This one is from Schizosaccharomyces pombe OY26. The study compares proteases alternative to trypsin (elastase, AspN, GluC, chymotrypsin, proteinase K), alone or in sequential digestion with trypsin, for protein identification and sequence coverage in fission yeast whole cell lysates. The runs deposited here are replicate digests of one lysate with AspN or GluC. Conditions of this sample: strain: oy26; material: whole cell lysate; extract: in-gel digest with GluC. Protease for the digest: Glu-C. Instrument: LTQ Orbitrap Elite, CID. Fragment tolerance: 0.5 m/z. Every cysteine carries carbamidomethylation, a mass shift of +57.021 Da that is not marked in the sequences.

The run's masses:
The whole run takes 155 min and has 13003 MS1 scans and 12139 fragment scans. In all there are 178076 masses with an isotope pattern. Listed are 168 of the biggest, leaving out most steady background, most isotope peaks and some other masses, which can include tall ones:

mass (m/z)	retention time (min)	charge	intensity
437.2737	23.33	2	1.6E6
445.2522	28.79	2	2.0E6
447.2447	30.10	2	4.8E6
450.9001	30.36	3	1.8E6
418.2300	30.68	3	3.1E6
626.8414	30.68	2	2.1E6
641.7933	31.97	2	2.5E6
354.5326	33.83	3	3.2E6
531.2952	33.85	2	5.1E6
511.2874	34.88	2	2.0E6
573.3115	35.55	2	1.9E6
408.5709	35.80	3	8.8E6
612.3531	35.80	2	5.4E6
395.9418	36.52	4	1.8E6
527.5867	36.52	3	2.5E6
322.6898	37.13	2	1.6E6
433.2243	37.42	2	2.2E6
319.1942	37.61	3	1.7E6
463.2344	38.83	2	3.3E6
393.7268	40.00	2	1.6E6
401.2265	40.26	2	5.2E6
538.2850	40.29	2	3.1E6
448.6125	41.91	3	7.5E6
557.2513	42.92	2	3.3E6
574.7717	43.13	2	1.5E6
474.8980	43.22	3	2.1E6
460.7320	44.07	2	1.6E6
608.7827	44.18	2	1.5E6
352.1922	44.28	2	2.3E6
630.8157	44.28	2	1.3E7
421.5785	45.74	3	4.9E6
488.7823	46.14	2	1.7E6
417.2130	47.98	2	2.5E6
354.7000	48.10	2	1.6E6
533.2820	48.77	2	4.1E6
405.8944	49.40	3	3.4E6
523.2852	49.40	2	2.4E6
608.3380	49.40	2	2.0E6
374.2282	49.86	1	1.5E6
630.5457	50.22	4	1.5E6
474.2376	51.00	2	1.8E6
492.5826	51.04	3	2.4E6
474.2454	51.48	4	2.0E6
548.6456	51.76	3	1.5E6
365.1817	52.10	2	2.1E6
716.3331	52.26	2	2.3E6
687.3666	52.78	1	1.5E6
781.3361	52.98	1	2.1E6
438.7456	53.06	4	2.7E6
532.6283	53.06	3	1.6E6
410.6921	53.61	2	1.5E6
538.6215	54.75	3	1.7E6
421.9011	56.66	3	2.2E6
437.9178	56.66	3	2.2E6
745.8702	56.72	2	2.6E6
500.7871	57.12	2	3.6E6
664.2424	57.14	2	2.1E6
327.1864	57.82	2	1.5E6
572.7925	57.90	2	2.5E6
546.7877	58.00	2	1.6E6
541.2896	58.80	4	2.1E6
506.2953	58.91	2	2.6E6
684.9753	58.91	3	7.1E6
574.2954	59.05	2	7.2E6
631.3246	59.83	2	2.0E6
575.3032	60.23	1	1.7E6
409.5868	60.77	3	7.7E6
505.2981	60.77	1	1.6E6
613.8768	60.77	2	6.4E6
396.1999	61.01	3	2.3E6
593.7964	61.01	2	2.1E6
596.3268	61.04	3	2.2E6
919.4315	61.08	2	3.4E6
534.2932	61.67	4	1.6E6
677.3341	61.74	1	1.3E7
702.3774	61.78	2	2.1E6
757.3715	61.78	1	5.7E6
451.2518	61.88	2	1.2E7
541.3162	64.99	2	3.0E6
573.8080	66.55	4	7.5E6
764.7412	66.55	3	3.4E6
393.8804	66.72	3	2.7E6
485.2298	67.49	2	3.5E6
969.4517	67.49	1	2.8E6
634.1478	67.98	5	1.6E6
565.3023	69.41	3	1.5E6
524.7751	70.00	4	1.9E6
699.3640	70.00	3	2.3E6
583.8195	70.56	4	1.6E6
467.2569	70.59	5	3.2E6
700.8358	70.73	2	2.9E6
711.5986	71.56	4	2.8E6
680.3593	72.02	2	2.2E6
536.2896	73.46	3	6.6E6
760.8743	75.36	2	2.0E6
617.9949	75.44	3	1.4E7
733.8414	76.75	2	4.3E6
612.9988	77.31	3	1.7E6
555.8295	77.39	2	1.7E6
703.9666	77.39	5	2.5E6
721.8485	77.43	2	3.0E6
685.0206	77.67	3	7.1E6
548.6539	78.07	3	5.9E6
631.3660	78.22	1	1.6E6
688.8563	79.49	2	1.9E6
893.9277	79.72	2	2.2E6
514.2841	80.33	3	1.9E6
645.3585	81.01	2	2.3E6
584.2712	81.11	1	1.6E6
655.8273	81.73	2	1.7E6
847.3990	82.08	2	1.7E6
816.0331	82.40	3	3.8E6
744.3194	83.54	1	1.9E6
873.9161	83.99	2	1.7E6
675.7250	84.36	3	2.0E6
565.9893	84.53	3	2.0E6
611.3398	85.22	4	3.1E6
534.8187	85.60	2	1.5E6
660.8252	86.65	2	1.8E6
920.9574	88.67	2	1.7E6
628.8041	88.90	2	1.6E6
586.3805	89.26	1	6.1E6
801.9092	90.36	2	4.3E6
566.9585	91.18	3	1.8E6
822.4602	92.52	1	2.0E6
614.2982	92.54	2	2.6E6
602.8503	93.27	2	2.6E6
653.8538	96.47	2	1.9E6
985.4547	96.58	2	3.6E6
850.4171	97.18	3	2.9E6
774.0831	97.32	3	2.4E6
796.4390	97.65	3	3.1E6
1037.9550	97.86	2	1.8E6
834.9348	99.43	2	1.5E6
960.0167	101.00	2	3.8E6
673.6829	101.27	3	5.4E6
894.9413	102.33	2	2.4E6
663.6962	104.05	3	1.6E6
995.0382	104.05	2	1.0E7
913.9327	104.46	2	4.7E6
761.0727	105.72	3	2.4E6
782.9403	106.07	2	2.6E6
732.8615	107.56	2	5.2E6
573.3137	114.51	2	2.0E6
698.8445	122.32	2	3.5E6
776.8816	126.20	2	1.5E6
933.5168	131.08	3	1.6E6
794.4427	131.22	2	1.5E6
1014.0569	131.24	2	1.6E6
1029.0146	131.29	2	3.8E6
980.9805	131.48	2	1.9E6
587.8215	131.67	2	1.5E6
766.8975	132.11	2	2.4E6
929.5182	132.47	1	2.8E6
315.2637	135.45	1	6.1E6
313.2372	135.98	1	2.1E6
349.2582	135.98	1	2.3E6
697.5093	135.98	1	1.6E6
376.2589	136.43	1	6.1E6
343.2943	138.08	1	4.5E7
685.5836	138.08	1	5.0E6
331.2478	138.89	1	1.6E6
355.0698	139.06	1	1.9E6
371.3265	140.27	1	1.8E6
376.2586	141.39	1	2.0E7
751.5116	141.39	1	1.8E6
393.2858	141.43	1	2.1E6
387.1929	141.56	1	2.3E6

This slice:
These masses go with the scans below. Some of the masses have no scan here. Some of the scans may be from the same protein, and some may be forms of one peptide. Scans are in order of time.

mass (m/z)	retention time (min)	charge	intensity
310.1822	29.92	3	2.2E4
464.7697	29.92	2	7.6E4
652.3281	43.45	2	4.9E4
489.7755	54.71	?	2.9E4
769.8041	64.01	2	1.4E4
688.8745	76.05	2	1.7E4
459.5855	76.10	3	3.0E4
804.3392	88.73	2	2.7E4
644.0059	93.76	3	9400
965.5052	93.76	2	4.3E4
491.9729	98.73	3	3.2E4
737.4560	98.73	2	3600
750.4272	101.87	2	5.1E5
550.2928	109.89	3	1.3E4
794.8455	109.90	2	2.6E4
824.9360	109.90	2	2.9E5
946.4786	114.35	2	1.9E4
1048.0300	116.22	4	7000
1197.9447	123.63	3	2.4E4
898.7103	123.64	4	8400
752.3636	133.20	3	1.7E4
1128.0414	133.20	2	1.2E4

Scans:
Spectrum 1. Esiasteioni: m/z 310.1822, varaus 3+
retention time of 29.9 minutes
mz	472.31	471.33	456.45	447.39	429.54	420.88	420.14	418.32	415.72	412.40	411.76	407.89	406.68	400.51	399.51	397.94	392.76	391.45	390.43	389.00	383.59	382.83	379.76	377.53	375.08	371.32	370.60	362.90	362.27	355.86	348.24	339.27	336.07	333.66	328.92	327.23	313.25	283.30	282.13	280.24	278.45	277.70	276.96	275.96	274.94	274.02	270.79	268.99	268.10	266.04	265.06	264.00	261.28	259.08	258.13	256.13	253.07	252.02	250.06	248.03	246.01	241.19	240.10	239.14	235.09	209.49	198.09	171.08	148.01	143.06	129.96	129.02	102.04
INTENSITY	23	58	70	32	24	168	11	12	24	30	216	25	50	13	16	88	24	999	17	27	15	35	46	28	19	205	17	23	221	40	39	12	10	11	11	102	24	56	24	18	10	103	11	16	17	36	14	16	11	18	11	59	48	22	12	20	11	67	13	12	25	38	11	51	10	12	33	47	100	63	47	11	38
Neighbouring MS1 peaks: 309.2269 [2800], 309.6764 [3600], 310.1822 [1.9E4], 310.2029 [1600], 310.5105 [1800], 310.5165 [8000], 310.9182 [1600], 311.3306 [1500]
Identified fragments: y1 = 148.01; b2 = 171.08; b5^2+ = 277.70; b7^2+ = 391.45; b3 or b6^2+ = 327.23
Assignment: AVRARVQE - 0.99

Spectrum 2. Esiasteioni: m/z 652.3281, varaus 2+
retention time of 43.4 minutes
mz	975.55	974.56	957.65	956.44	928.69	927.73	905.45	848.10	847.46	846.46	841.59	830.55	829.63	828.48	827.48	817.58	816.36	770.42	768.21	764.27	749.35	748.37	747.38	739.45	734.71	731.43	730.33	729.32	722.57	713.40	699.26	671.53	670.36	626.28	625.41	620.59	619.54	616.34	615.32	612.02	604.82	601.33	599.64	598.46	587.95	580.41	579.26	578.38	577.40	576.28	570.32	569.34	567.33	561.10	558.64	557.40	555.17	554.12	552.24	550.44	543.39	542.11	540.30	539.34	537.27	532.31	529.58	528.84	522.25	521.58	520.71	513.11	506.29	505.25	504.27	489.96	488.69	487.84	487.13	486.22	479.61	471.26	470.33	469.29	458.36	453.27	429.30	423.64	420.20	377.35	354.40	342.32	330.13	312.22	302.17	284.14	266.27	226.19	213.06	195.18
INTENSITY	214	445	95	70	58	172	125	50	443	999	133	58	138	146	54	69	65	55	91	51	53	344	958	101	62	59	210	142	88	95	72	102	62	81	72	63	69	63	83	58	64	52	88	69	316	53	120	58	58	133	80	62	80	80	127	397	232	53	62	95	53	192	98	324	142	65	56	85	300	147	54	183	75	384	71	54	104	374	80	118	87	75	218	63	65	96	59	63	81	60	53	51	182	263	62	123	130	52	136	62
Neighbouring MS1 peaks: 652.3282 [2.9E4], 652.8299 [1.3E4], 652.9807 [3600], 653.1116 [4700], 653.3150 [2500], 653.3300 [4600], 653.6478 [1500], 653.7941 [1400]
Identified fragments: no assignments
Assignment: unassigned

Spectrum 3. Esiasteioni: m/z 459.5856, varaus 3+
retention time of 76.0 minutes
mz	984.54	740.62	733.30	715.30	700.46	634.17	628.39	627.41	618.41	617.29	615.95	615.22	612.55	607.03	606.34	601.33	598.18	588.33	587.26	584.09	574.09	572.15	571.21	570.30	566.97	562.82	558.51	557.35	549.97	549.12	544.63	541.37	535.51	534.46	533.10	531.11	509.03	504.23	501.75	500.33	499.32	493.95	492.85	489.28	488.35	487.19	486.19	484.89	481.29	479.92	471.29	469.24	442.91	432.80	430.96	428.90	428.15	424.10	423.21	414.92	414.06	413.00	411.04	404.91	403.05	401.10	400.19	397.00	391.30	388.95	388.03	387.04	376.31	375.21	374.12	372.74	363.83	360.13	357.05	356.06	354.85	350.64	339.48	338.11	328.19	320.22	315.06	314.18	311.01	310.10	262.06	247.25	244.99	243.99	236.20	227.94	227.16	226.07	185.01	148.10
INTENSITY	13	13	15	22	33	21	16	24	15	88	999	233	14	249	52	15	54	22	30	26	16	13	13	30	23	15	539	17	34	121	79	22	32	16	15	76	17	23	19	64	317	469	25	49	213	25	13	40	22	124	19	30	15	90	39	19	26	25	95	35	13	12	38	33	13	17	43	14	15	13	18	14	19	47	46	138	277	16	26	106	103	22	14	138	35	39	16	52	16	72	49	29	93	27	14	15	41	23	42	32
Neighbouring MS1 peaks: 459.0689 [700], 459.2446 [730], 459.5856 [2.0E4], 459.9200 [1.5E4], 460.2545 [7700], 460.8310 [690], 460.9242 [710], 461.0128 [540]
Identified fragments: y1 = 148.10; y2 = 262.06; y4 = 504.23; b4 = 400.19; b5 = 499.32; b6 = 627.41; b6^2+ = 314.18; b7^2+ = 363.83; b9^2+ = 493.95; b10^2+ = 558.51; b10^3+ = 372.74; b11^2+ = 615.22; y2-NH3 = 244.99; y3-NH3 = 374.12; b7-H2O^2+ = 354.85; b5 M+1 = 500.33
Assignment: N(deam)GKVVKVFIENE - 0.98

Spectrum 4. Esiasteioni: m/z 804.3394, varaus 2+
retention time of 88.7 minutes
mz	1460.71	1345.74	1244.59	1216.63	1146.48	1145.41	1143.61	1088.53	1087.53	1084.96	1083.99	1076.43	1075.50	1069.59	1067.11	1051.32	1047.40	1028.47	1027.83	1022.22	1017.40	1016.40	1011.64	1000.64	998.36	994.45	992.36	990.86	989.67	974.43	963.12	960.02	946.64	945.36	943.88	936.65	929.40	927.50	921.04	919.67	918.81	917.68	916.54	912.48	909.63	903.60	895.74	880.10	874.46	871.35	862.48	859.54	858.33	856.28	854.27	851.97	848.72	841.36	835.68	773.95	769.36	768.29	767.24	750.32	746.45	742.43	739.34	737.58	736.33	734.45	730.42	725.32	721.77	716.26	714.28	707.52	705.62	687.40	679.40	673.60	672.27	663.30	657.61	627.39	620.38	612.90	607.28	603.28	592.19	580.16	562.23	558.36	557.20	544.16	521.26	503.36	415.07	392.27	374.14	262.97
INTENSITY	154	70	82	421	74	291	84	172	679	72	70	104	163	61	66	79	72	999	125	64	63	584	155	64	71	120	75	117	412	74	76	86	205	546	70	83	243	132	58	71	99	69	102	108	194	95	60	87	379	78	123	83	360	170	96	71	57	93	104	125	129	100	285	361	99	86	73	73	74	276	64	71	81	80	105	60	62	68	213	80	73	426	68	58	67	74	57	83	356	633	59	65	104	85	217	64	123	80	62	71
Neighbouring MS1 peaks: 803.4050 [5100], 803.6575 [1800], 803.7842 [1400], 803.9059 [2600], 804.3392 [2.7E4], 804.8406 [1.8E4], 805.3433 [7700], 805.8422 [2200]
Identified fragments: y5 = 580.16; y6 = 679.40; y7 = 750.32; b5 = 557.20; b6 = 672.27; b7 = 858.33; b8 = 929.40; b9 = 1028.47; b10 = 1143.61; b11 = 1244.59; b13 = 1460.71; y5-H2O = 562.23; b7-NH3 = 841.36
Assignment: VVNDEDWAVDTSEE - 0.99

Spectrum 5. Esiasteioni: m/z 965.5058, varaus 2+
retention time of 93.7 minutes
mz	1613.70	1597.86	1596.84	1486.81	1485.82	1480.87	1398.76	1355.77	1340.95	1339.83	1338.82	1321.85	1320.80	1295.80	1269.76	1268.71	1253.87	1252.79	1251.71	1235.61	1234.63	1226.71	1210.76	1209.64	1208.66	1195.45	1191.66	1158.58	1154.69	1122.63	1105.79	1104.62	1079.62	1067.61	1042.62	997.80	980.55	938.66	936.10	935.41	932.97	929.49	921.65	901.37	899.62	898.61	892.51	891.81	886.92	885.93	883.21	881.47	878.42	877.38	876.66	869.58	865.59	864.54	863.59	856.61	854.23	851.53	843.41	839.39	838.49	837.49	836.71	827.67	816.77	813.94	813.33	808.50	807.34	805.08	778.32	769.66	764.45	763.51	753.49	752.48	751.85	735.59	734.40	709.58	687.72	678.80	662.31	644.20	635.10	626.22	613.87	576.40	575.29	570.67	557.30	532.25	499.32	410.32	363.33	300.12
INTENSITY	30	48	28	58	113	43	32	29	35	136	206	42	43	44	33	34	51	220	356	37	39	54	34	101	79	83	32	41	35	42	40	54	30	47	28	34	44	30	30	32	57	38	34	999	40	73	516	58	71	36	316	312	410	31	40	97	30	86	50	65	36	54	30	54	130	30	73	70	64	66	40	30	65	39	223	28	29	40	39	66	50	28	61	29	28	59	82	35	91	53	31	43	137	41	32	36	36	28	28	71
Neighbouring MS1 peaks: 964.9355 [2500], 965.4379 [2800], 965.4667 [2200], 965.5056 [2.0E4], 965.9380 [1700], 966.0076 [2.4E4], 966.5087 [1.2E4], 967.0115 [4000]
Identified fragments: y4 = 532.25; y7 = 898.61; y11 = 1268.71; y11^2+ = 635.10; y12 = 1355.77; y16^2+ = 901.37; b3 = 300.12; b5 = 575.29; b6 = 662.31; b13 = 1398.76; b14^2+ = 778.32; y7-NH3 = 881.47; y8-NH3 = 980.55; y9-NH3 = 1067.61; y10-NH3 = 1154.69; y11-NH3 = 1251.71; y12-NH3 = 1338.82; y13-NH3 = 1485.82; b4-H2O = 410.32; b5-H2O = 557.30; b6-H2O = 644.20; b16-H2O^2+ = 883.21; b5 M+1 = 576.40; y7 M+1 = 899.62; y11-NH3 M+1 = 1252.79; y11 M+1 = 1269.76; y12-NH3 M+1 = 1339.83; y13-NH3 M+1 = 1486.81
Assignment: (ac)-SGIQFSPSSVPLRRVEE - 0.99

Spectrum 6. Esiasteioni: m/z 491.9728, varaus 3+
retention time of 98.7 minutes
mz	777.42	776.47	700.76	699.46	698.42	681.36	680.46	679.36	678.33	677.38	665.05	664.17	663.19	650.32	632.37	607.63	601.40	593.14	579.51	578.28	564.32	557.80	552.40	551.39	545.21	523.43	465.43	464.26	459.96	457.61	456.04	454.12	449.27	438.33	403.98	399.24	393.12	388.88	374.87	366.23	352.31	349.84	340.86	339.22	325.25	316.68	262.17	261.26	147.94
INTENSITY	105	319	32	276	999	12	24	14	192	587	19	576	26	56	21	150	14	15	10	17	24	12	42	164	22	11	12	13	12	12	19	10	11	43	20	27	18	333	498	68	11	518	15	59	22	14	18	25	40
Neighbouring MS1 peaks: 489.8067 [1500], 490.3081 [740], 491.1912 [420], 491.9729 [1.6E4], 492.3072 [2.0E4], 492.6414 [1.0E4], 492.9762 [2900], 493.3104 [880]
Identified fragments: y1 = 147.94; y2 = 261.26; y6 = 698.42; y6^2+ = 349.84; y7^2+ = 399.24; b6 = 677.38; b6^2+ = 339.22; b7 = 776.47; b7^2+ = 388.88; b11^2+ = 607.63; b12^2+ = 664.17; y6-H2O = 680.46; b6 M+1 = 678.33; y6-H2O M+1 = 681.36; y6 M+1 = 699.46; b7 M+1 = 777.42
Assignment: LVHIDVVPKVLLE - 0.99

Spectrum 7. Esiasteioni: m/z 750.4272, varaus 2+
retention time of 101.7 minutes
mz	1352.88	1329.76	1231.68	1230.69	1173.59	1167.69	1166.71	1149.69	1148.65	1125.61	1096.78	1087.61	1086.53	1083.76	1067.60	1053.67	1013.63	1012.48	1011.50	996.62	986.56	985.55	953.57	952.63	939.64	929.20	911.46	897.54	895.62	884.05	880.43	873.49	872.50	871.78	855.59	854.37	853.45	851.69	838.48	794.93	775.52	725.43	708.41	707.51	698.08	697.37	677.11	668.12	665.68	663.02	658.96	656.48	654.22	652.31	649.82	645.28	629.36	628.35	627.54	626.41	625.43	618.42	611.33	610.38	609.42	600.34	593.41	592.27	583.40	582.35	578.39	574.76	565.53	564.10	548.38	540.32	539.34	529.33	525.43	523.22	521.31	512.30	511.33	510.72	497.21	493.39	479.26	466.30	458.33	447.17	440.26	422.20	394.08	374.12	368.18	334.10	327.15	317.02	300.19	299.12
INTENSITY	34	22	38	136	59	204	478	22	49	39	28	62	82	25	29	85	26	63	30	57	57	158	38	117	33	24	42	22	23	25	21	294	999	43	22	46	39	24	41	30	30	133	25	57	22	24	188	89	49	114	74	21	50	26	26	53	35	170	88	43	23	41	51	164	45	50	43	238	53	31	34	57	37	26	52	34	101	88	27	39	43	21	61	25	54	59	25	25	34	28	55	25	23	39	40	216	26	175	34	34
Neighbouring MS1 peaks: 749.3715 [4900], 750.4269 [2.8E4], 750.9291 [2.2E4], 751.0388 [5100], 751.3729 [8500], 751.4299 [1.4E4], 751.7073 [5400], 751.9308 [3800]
Identified fragments: y2 = 334.10; y3 = 447.17; y4 = 548.38; y6 = 775.52; y7 = 872.50; y8 = 985.55; y9 = 1086.53; y10 = 1173.59; y11 = 1230.69; y12 = 1329.76; b4 = 327.15; b7 = 628.35; b8 = 725.43; b9 = 853.45; b10 = 952.63; b11 = 1053.67; b12 = 1166.71; b13 = 1352.88; b13^2+ = 677.11; b6-H2O = 497.21; b7-H2O = 610.38; b12-H2O = 1148.65; a4 = 299.12; a7 = 600.34; b7-H2O M+1 = 611.33; y7 M+1 = 873.49; b10 M+1 = 953.57; y8 M+1 = 986.56; y9 M+1 = 1087.61; b12 M+1 = 1167.69; y11 M+1 = 1231.68
Assignment: VAVGSTLPKVTLWE - 0.99

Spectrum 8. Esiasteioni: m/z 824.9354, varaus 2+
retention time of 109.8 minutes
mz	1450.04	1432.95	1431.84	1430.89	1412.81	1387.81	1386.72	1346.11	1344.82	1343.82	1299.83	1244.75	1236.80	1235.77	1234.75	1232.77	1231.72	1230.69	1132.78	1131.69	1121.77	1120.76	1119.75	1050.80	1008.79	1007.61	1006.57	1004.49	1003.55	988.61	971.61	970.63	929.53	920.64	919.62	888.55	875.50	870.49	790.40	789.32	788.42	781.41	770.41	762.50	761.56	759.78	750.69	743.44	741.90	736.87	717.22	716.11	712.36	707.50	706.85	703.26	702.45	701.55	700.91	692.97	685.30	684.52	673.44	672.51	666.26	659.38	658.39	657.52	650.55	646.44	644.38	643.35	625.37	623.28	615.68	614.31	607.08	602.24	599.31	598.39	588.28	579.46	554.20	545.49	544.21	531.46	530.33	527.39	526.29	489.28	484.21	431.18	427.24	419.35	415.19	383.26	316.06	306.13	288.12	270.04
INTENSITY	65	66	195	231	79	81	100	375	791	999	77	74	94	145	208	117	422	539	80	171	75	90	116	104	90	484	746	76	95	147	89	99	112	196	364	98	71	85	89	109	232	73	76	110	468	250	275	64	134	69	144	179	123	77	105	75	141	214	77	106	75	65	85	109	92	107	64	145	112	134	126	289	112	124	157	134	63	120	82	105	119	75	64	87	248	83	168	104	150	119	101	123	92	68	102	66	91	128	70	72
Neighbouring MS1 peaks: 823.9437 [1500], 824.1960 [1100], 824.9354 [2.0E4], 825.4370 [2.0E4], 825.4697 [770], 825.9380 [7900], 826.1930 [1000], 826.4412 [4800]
Identified fragments: y3 = 306.13; y4 = 419.35; y6 = 646.44; y7 = 761.56; y9 = 919.62; y10 = 1006.57; y11 = 1119.75; y12 = 1234.75; b4 = 415.19; b5 = 530.33; b6 = 643.35; b9 = 888.55; b10 = 1003.55; b11 = 1131.69; b12 = 1230.69; b13 = 1343.82; b14 = 1430.89; y7-H2O = 743.44; y10-H2O = 988.61; b6-H2O = 625.37; b7-H2O = 712.36; b9-H2O = 870.49; b14-H2O = 1412.81; b14^2+ or y14-H2O^2+ = 716.11; b6 M+1 = 644.38; y7 M+1 = 762.50; y9 M+1 = 920.64; b10 M+1 = 1004.49; y10 M+1 = 1007.61; y11 M+1 = 1120.76; b11 M+1 = 1132.78; b12 M+1 = 1231.72; y12 M+1 = 1235.77; b13 M+1 = 1344.82
Assignment: VTDVDISSADKVLSSL - 0.99

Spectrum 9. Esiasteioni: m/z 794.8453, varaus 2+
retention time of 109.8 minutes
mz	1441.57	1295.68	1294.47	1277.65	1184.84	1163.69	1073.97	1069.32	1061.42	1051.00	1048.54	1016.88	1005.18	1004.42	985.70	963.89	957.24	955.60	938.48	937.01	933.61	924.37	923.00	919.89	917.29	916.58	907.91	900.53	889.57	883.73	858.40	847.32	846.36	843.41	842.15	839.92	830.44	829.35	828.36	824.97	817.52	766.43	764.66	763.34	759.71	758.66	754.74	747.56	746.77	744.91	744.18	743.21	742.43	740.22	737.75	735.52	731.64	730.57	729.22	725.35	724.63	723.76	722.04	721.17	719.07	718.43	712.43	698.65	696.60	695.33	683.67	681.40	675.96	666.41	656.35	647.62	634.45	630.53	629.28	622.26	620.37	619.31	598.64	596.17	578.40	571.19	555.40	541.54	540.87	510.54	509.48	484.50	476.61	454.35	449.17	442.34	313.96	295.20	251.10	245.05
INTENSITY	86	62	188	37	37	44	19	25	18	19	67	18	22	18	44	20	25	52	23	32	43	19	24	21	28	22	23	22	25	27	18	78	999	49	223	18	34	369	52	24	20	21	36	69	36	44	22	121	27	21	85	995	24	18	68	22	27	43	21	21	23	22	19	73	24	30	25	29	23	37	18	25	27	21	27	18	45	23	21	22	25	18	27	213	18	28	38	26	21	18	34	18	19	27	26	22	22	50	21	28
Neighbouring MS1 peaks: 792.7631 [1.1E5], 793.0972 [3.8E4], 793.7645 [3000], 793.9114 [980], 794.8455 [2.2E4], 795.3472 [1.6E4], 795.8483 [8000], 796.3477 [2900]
Identified fragments: y2 = 295.20; y5 = 656.35; y6 = 743.21; y7 = 842.15; y8 = 955.60; b5 = 634.45; b6 = 747.56; b7 = 846.36; b8 = 933.61; b9 = 1048.54; b10 = 1163.69; b11 = 1294.47; b12 = 1441.57; y6-H2O = 725.35; b7-NH3 = 829.35; b8-NH3 = 916.58; b11-NH3 = 1277.65; y6 M+1 = 744.18; b7-NH3 M+1 = 830.44; b7 M+1 = 847.32
Assignment: IYQNDLVSDDMFE - 0.99

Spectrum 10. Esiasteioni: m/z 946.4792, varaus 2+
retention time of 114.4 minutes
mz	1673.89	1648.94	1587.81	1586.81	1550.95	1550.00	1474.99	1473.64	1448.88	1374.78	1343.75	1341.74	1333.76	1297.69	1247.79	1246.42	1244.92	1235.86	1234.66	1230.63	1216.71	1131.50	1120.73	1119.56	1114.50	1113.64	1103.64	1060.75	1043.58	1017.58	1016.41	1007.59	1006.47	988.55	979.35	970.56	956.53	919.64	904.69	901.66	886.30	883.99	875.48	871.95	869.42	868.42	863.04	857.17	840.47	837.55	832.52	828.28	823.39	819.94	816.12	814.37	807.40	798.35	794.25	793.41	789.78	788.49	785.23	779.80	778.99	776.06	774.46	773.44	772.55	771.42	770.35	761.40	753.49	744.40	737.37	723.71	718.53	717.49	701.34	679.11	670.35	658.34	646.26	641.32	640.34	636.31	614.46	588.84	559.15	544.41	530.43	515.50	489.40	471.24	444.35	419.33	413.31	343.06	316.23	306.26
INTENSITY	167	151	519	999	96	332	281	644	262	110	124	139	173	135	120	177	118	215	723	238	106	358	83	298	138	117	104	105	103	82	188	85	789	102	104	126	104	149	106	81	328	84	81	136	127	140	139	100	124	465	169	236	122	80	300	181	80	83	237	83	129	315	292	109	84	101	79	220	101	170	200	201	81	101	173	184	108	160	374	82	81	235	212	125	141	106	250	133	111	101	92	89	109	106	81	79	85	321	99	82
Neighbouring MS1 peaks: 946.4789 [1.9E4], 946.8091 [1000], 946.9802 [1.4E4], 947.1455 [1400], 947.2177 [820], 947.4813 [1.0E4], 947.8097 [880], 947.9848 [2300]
Relative to scan 8, this peptide measures about 243.09 Da heavier. The peaks in common include that scan's y3, y4, y6, y7, y9, y10, y11 and y12. Shifted by that mass: that scan's b4 to 658.34 (b6 here), b5 to 773.44 (b7 here), b6 to 886.30 (b8 here), b9 to 1131.50 (b11 here), b10 to 1246.42 (b12 here).
Identified fragments: y3 = 306.26; y4 = 419.33; y6 = 646.26; y7 = 761.40; y8 = 832.52; y9 = 919.64; y10 = 1006.47; y11 = 1119.56; y12 = 1234.66; y13 = 1333.76; y14 = 1448.88; y15 = 1550.00; y16 = 1648.94; b3 = 343.06; b4 = 444.35; b5 = 559.15; b6 = 658.34; b7 = 773.44; b8 = 886.30; b11 = 1131.50; b12 = 1246.42; b13 = 1374.78; b14 = 1473.64; b15 = 1586.81; b16 = 1673.89; b16^2+ = 837.55; y7-NH3 = 744.40; y10-H2O = 988.55; y16-H2O^2+ = 816.12; b6-H2O = 640.34; b8-H2O = 868.42; b11-NH3 = 1114.50; b7 M+1 = 774.46; y10 M+1 = 1007.59; y11 M+1 = 1120.73; y12 M+1 = 1235.86; y15 M+1 = 1550.95; b15 M+1 = 1587.81
Assignment: NEVTDVDISSADKVLSSL - 0.99

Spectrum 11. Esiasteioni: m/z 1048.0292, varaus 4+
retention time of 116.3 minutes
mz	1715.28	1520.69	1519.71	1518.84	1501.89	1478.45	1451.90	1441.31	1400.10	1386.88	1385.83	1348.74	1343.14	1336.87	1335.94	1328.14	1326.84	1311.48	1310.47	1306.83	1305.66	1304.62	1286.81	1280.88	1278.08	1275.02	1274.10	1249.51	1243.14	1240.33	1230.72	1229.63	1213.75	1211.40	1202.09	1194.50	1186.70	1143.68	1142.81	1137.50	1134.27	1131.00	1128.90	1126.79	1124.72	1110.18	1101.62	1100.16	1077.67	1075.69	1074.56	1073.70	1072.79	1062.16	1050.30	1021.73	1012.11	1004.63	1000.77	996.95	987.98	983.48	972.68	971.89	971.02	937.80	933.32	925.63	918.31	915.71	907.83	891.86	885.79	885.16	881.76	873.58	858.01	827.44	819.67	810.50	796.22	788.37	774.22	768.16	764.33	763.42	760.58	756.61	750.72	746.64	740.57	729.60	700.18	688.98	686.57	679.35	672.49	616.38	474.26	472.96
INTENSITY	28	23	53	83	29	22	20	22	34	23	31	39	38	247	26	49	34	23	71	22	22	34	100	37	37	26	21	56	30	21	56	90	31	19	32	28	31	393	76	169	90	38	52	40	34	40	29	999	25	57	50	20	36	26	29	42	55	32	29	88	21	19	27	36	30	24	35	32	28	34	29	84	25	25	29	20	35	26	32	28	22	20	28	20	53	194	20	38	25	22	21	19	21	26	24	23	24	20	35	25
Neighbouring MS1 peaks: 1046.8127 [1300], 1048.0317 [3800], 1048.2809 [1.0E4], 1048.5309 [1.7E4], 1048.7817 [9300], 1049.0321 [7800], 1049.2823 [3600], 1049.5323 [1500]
Identified fragments: y7 = 763.42; y14 = 1518.84; b36^3+ = 1286.81; b6-H2O = 679.35; y7 M+1 = 764.33; y14 M+1 = 1519.71
Assignment: NKPEEVVEFPSQGKFIIVGVPGAFTPPCSSQVPGYIANE - 0.90

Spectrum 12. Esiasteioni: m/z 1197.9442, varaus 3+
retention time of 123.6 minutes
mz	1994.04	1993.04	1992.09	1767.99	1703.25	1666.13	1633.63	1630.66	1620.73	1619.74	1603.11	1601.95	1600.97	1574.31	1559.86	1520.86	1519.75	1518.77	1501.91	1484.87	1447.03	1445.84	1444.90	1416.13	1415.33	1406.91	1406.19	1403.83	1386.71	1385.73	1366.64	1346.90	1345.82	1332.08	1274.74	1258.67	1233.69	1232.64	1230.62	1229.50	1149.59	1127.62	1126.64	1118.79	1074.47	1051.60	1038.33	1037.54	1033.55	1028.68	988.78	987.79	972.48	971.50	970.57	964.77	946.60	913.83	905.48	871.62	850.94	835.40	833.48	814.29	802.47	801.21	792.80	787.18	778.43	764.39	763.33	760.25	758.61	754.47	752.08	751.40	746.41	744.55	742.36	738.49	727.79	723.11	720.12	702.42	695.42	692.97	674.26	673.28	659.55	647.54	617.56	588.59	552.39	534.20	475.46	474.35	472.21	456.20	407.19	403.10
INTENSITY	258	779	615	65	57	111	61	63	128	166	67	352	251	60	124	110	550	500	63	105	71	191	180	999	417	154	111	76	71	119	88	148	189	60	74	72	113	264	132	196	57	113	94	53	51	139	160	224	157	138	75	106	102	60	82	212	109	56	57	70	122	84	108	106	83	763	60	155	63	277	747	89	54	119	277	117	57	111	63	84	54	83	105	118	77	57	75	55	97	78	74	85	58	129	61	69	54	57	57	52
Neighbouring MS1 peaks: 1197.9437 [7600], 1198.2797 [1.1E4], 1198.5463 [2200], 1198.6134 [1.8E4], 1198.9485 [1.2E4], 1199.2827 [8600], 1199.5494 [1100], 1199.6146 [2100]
Identified fragments: y7 = 763.33; y14 = 1518.77; y15 = 1619.74; y19 = 1992.09; b9 = 972.48; b11 = 1232.64; b12 = 1345.82; b13 = 1444.90; b13^2+ = 723.11; b14 = 1501.91; b14^2+ = 751.40; b15 = 1600.97; b15^2+ = 801.21; b18^2+ = 913.83; b20^2+ = 1037.54; b27^2+ = 1415.33; b31^2+ = 1630.66; b32^2+ = 1666.13; y7-NH3 = 746.41; b14-NH3 = 1484.87; b20-H2O^2+ = 1028.68; y7 M+1 = 764.39; b11 M+1 = 1233.69; b12 M+1 = 1346.90; b13 M+1 = 1445.84; y14 M+1 = 1519.75; y15 M+1 = 1620.73; y19 M+1 = 1993.04
Assignment: VVEFPSQGKFIIVGVPGAFTPPCSSQVPGYIANE - 0.90

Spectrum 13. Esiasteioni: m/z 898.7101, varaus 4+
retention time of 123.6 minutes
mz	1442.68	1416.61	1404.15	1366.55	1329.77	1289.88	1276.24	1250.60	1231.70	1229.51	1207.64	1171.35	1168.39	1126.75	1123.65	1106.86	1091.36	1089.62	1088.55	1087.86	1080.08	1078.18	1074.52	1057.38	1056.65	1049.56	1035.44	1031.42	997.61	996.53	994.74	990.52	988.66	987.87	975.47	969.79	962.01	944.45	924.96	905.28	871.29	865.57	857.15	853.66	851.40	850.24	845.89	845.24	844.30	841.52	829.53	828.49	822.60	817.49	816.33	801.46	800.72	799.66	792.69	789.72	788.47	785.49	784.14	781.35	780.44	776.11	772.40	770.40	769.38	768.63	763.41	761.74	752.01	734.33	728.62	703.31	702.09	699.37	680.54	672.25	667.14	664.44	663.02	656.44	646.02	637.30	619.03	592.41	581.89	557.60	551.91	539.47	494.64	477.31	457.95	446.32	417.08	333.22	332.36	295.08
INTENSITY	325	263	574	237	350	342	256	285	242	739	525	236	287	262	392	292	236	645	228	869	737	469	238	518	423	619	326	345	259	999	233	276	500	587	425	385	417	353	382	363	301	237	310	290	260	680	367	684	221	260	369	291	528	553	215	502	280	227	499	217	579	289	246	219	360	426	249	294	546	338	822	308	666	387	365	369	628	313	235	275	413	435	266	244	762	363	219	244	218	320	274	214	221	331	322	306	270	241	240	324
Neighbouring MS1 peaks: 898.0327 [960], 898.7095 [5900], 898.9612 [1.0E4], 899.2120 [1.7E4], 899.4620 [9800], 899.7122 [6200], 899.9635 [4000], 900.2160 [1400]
Identified fragments: y3 = 333.22; y4 = 446.32; y7 = 763.41; y9 = 990.52; b8 or y8-H2O = 844.30
Assignment: VVEFPSQGKFIIVGVPGAFTPPCSSQVPGYIANE - 0.60; or none of these - 0.40

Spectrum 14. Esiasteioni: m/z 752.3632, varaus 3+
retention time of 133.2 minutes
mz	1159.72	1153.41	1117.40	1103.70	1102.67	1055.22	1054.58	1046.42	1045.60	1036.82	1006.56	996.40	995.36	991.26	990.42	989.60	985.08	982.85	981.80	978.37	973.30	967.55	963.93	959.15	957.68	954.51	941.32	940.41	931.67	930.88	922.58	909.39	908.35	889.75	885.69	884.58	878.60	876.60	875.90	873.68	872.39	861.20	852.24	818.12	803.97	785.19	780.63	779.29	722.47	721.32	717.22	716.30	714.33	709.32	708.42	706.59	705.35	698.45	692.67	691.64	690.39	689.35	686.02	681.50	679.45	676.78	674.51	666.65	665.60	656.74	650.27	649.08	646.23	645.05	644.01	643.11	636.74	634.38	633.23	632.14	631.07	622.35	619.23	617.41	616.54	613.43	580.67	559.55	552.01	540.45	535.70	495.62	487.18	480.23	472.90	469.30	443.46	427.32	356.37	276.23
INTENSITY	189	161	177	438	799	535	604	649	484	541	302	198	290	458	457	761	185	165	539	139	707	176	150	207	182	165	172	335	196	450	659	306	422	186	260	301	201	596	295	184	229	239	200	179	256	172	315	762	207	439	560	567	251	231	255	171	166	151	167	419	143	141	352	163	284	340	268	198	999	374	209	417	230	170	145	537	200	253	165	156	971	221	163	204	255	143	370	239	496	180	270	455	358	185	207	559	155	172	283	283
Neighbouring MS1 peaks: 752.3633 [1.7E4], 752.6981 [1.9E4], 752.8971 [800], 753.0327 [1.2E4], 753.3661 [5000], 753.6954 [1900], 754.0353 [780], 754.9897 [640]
Identified fragments: y2 = 276.23; y7 = 779.29; y8 = 908.35; y9 = 995.36; y11 = 1153.41; y18^2+ = 985.08; b4 = 487.18; b5 = 634.38; b7 = 876.60; b8 = 989.60; b9 = 1102.67; b9^2+ = 552.01; b10 = 1159.72; b10^2+ = 580.67; b11^2+ = 631.07; b12^2+ = 674.51; b15^2+ = 861.20; b16^2+ = 889.75; b17^2+ = 940.41; b19^2+ = 1054.58; y6-NH3 = 633.23; y9-NH3 = 978.37; y8 M+1 = 909.39; b8 M+1 = 990.42; y9 M+1 = 996.40; b9 M+1 = 1103.70
Assignment: (ac)-MLSIFKNLLGTSEEDGTTQE - 0.99

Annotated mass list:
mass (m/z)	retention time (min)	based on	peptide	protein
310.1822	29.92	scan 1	AVRARVQE	tif5
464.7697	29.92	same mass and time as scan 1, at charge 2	AVRARVQE	tif5
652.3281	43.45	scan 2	unassigned	-
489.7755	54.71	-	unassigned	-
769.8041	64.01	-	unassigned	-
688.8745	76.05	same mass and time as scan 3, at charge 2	N(deam)GKVVKVFIENE	pmp20
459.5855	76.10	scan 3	N(deam)GKVVKVFIENE	pmp20
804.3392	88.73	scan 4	VVNDEDWAVDTSEE	tif5
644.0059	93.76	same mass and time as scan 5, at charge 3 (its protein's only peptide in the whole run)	(ac)-SGIQFSPSSVPLRRVEE	rpb1 (rests on one peptide)
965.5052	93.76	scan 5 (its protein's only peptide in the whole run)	(ac)-SGIQFSPSSVPLRRVEE	rpb1 (rests on one peptide)
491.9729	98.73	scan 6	LVHIDVVPKVLLE	tif5
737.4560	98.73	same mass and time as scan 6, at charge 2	LVHIDVVPKVLLE	tif5
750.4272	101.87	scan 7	VAVGSTLPKVTLWE	pmp20
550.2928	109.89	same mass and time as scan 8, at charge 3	VTDVDISSADKVLSSL	pmp20
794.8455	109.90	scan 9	IYQNDLVSDDMFE	tif5
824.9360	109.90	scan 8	VTDVDISSADKVLSSL	pmp20
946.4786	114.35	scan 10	NEVTDVDISSADKVLSSL	pmp20
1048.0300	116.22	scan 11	NKPEEVVEFPSQGKFIIVGVPGAFTPPCSSQVPGYIANE	pmp20
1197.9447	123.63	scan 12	VVEFPSQGKFIIVGVPGAFTPPCSSQVPGYIANE	pmp20
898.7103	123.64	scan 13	VVEFPSQGKFIIVGVPGAFTPPCSSQVPGYIANE (uncertain)	pmp20, if the peptide is right
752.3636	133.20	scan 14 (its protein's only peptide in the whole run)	(ac)-MLSIFKNLLGTSEEDGTTQE	SPCC330.03c (rests on one peptide)
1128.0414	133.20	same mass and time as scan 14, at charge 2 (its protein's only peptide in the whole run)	(ac)-MLSIFKNLLGTSEEDGTTQE	SPCC330.03c (rests on one peptide)

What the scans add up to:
- Scans 1, 4, 6 and 9: 4 peptides of Probable eukaryotic translation initiation factor 5 (tif5, Q09689). These scans cover residues 188-209 and 319-344 of its 395 residues.
- Scans 3, 7, 8, 10, 11 and 12: 6 peptides of Peroxisomal membrane associated protein 20 (pmp20, O14313). These scans cover residues 2-54 and 129-156 of its 156 residues. Scan 13 may belong here too.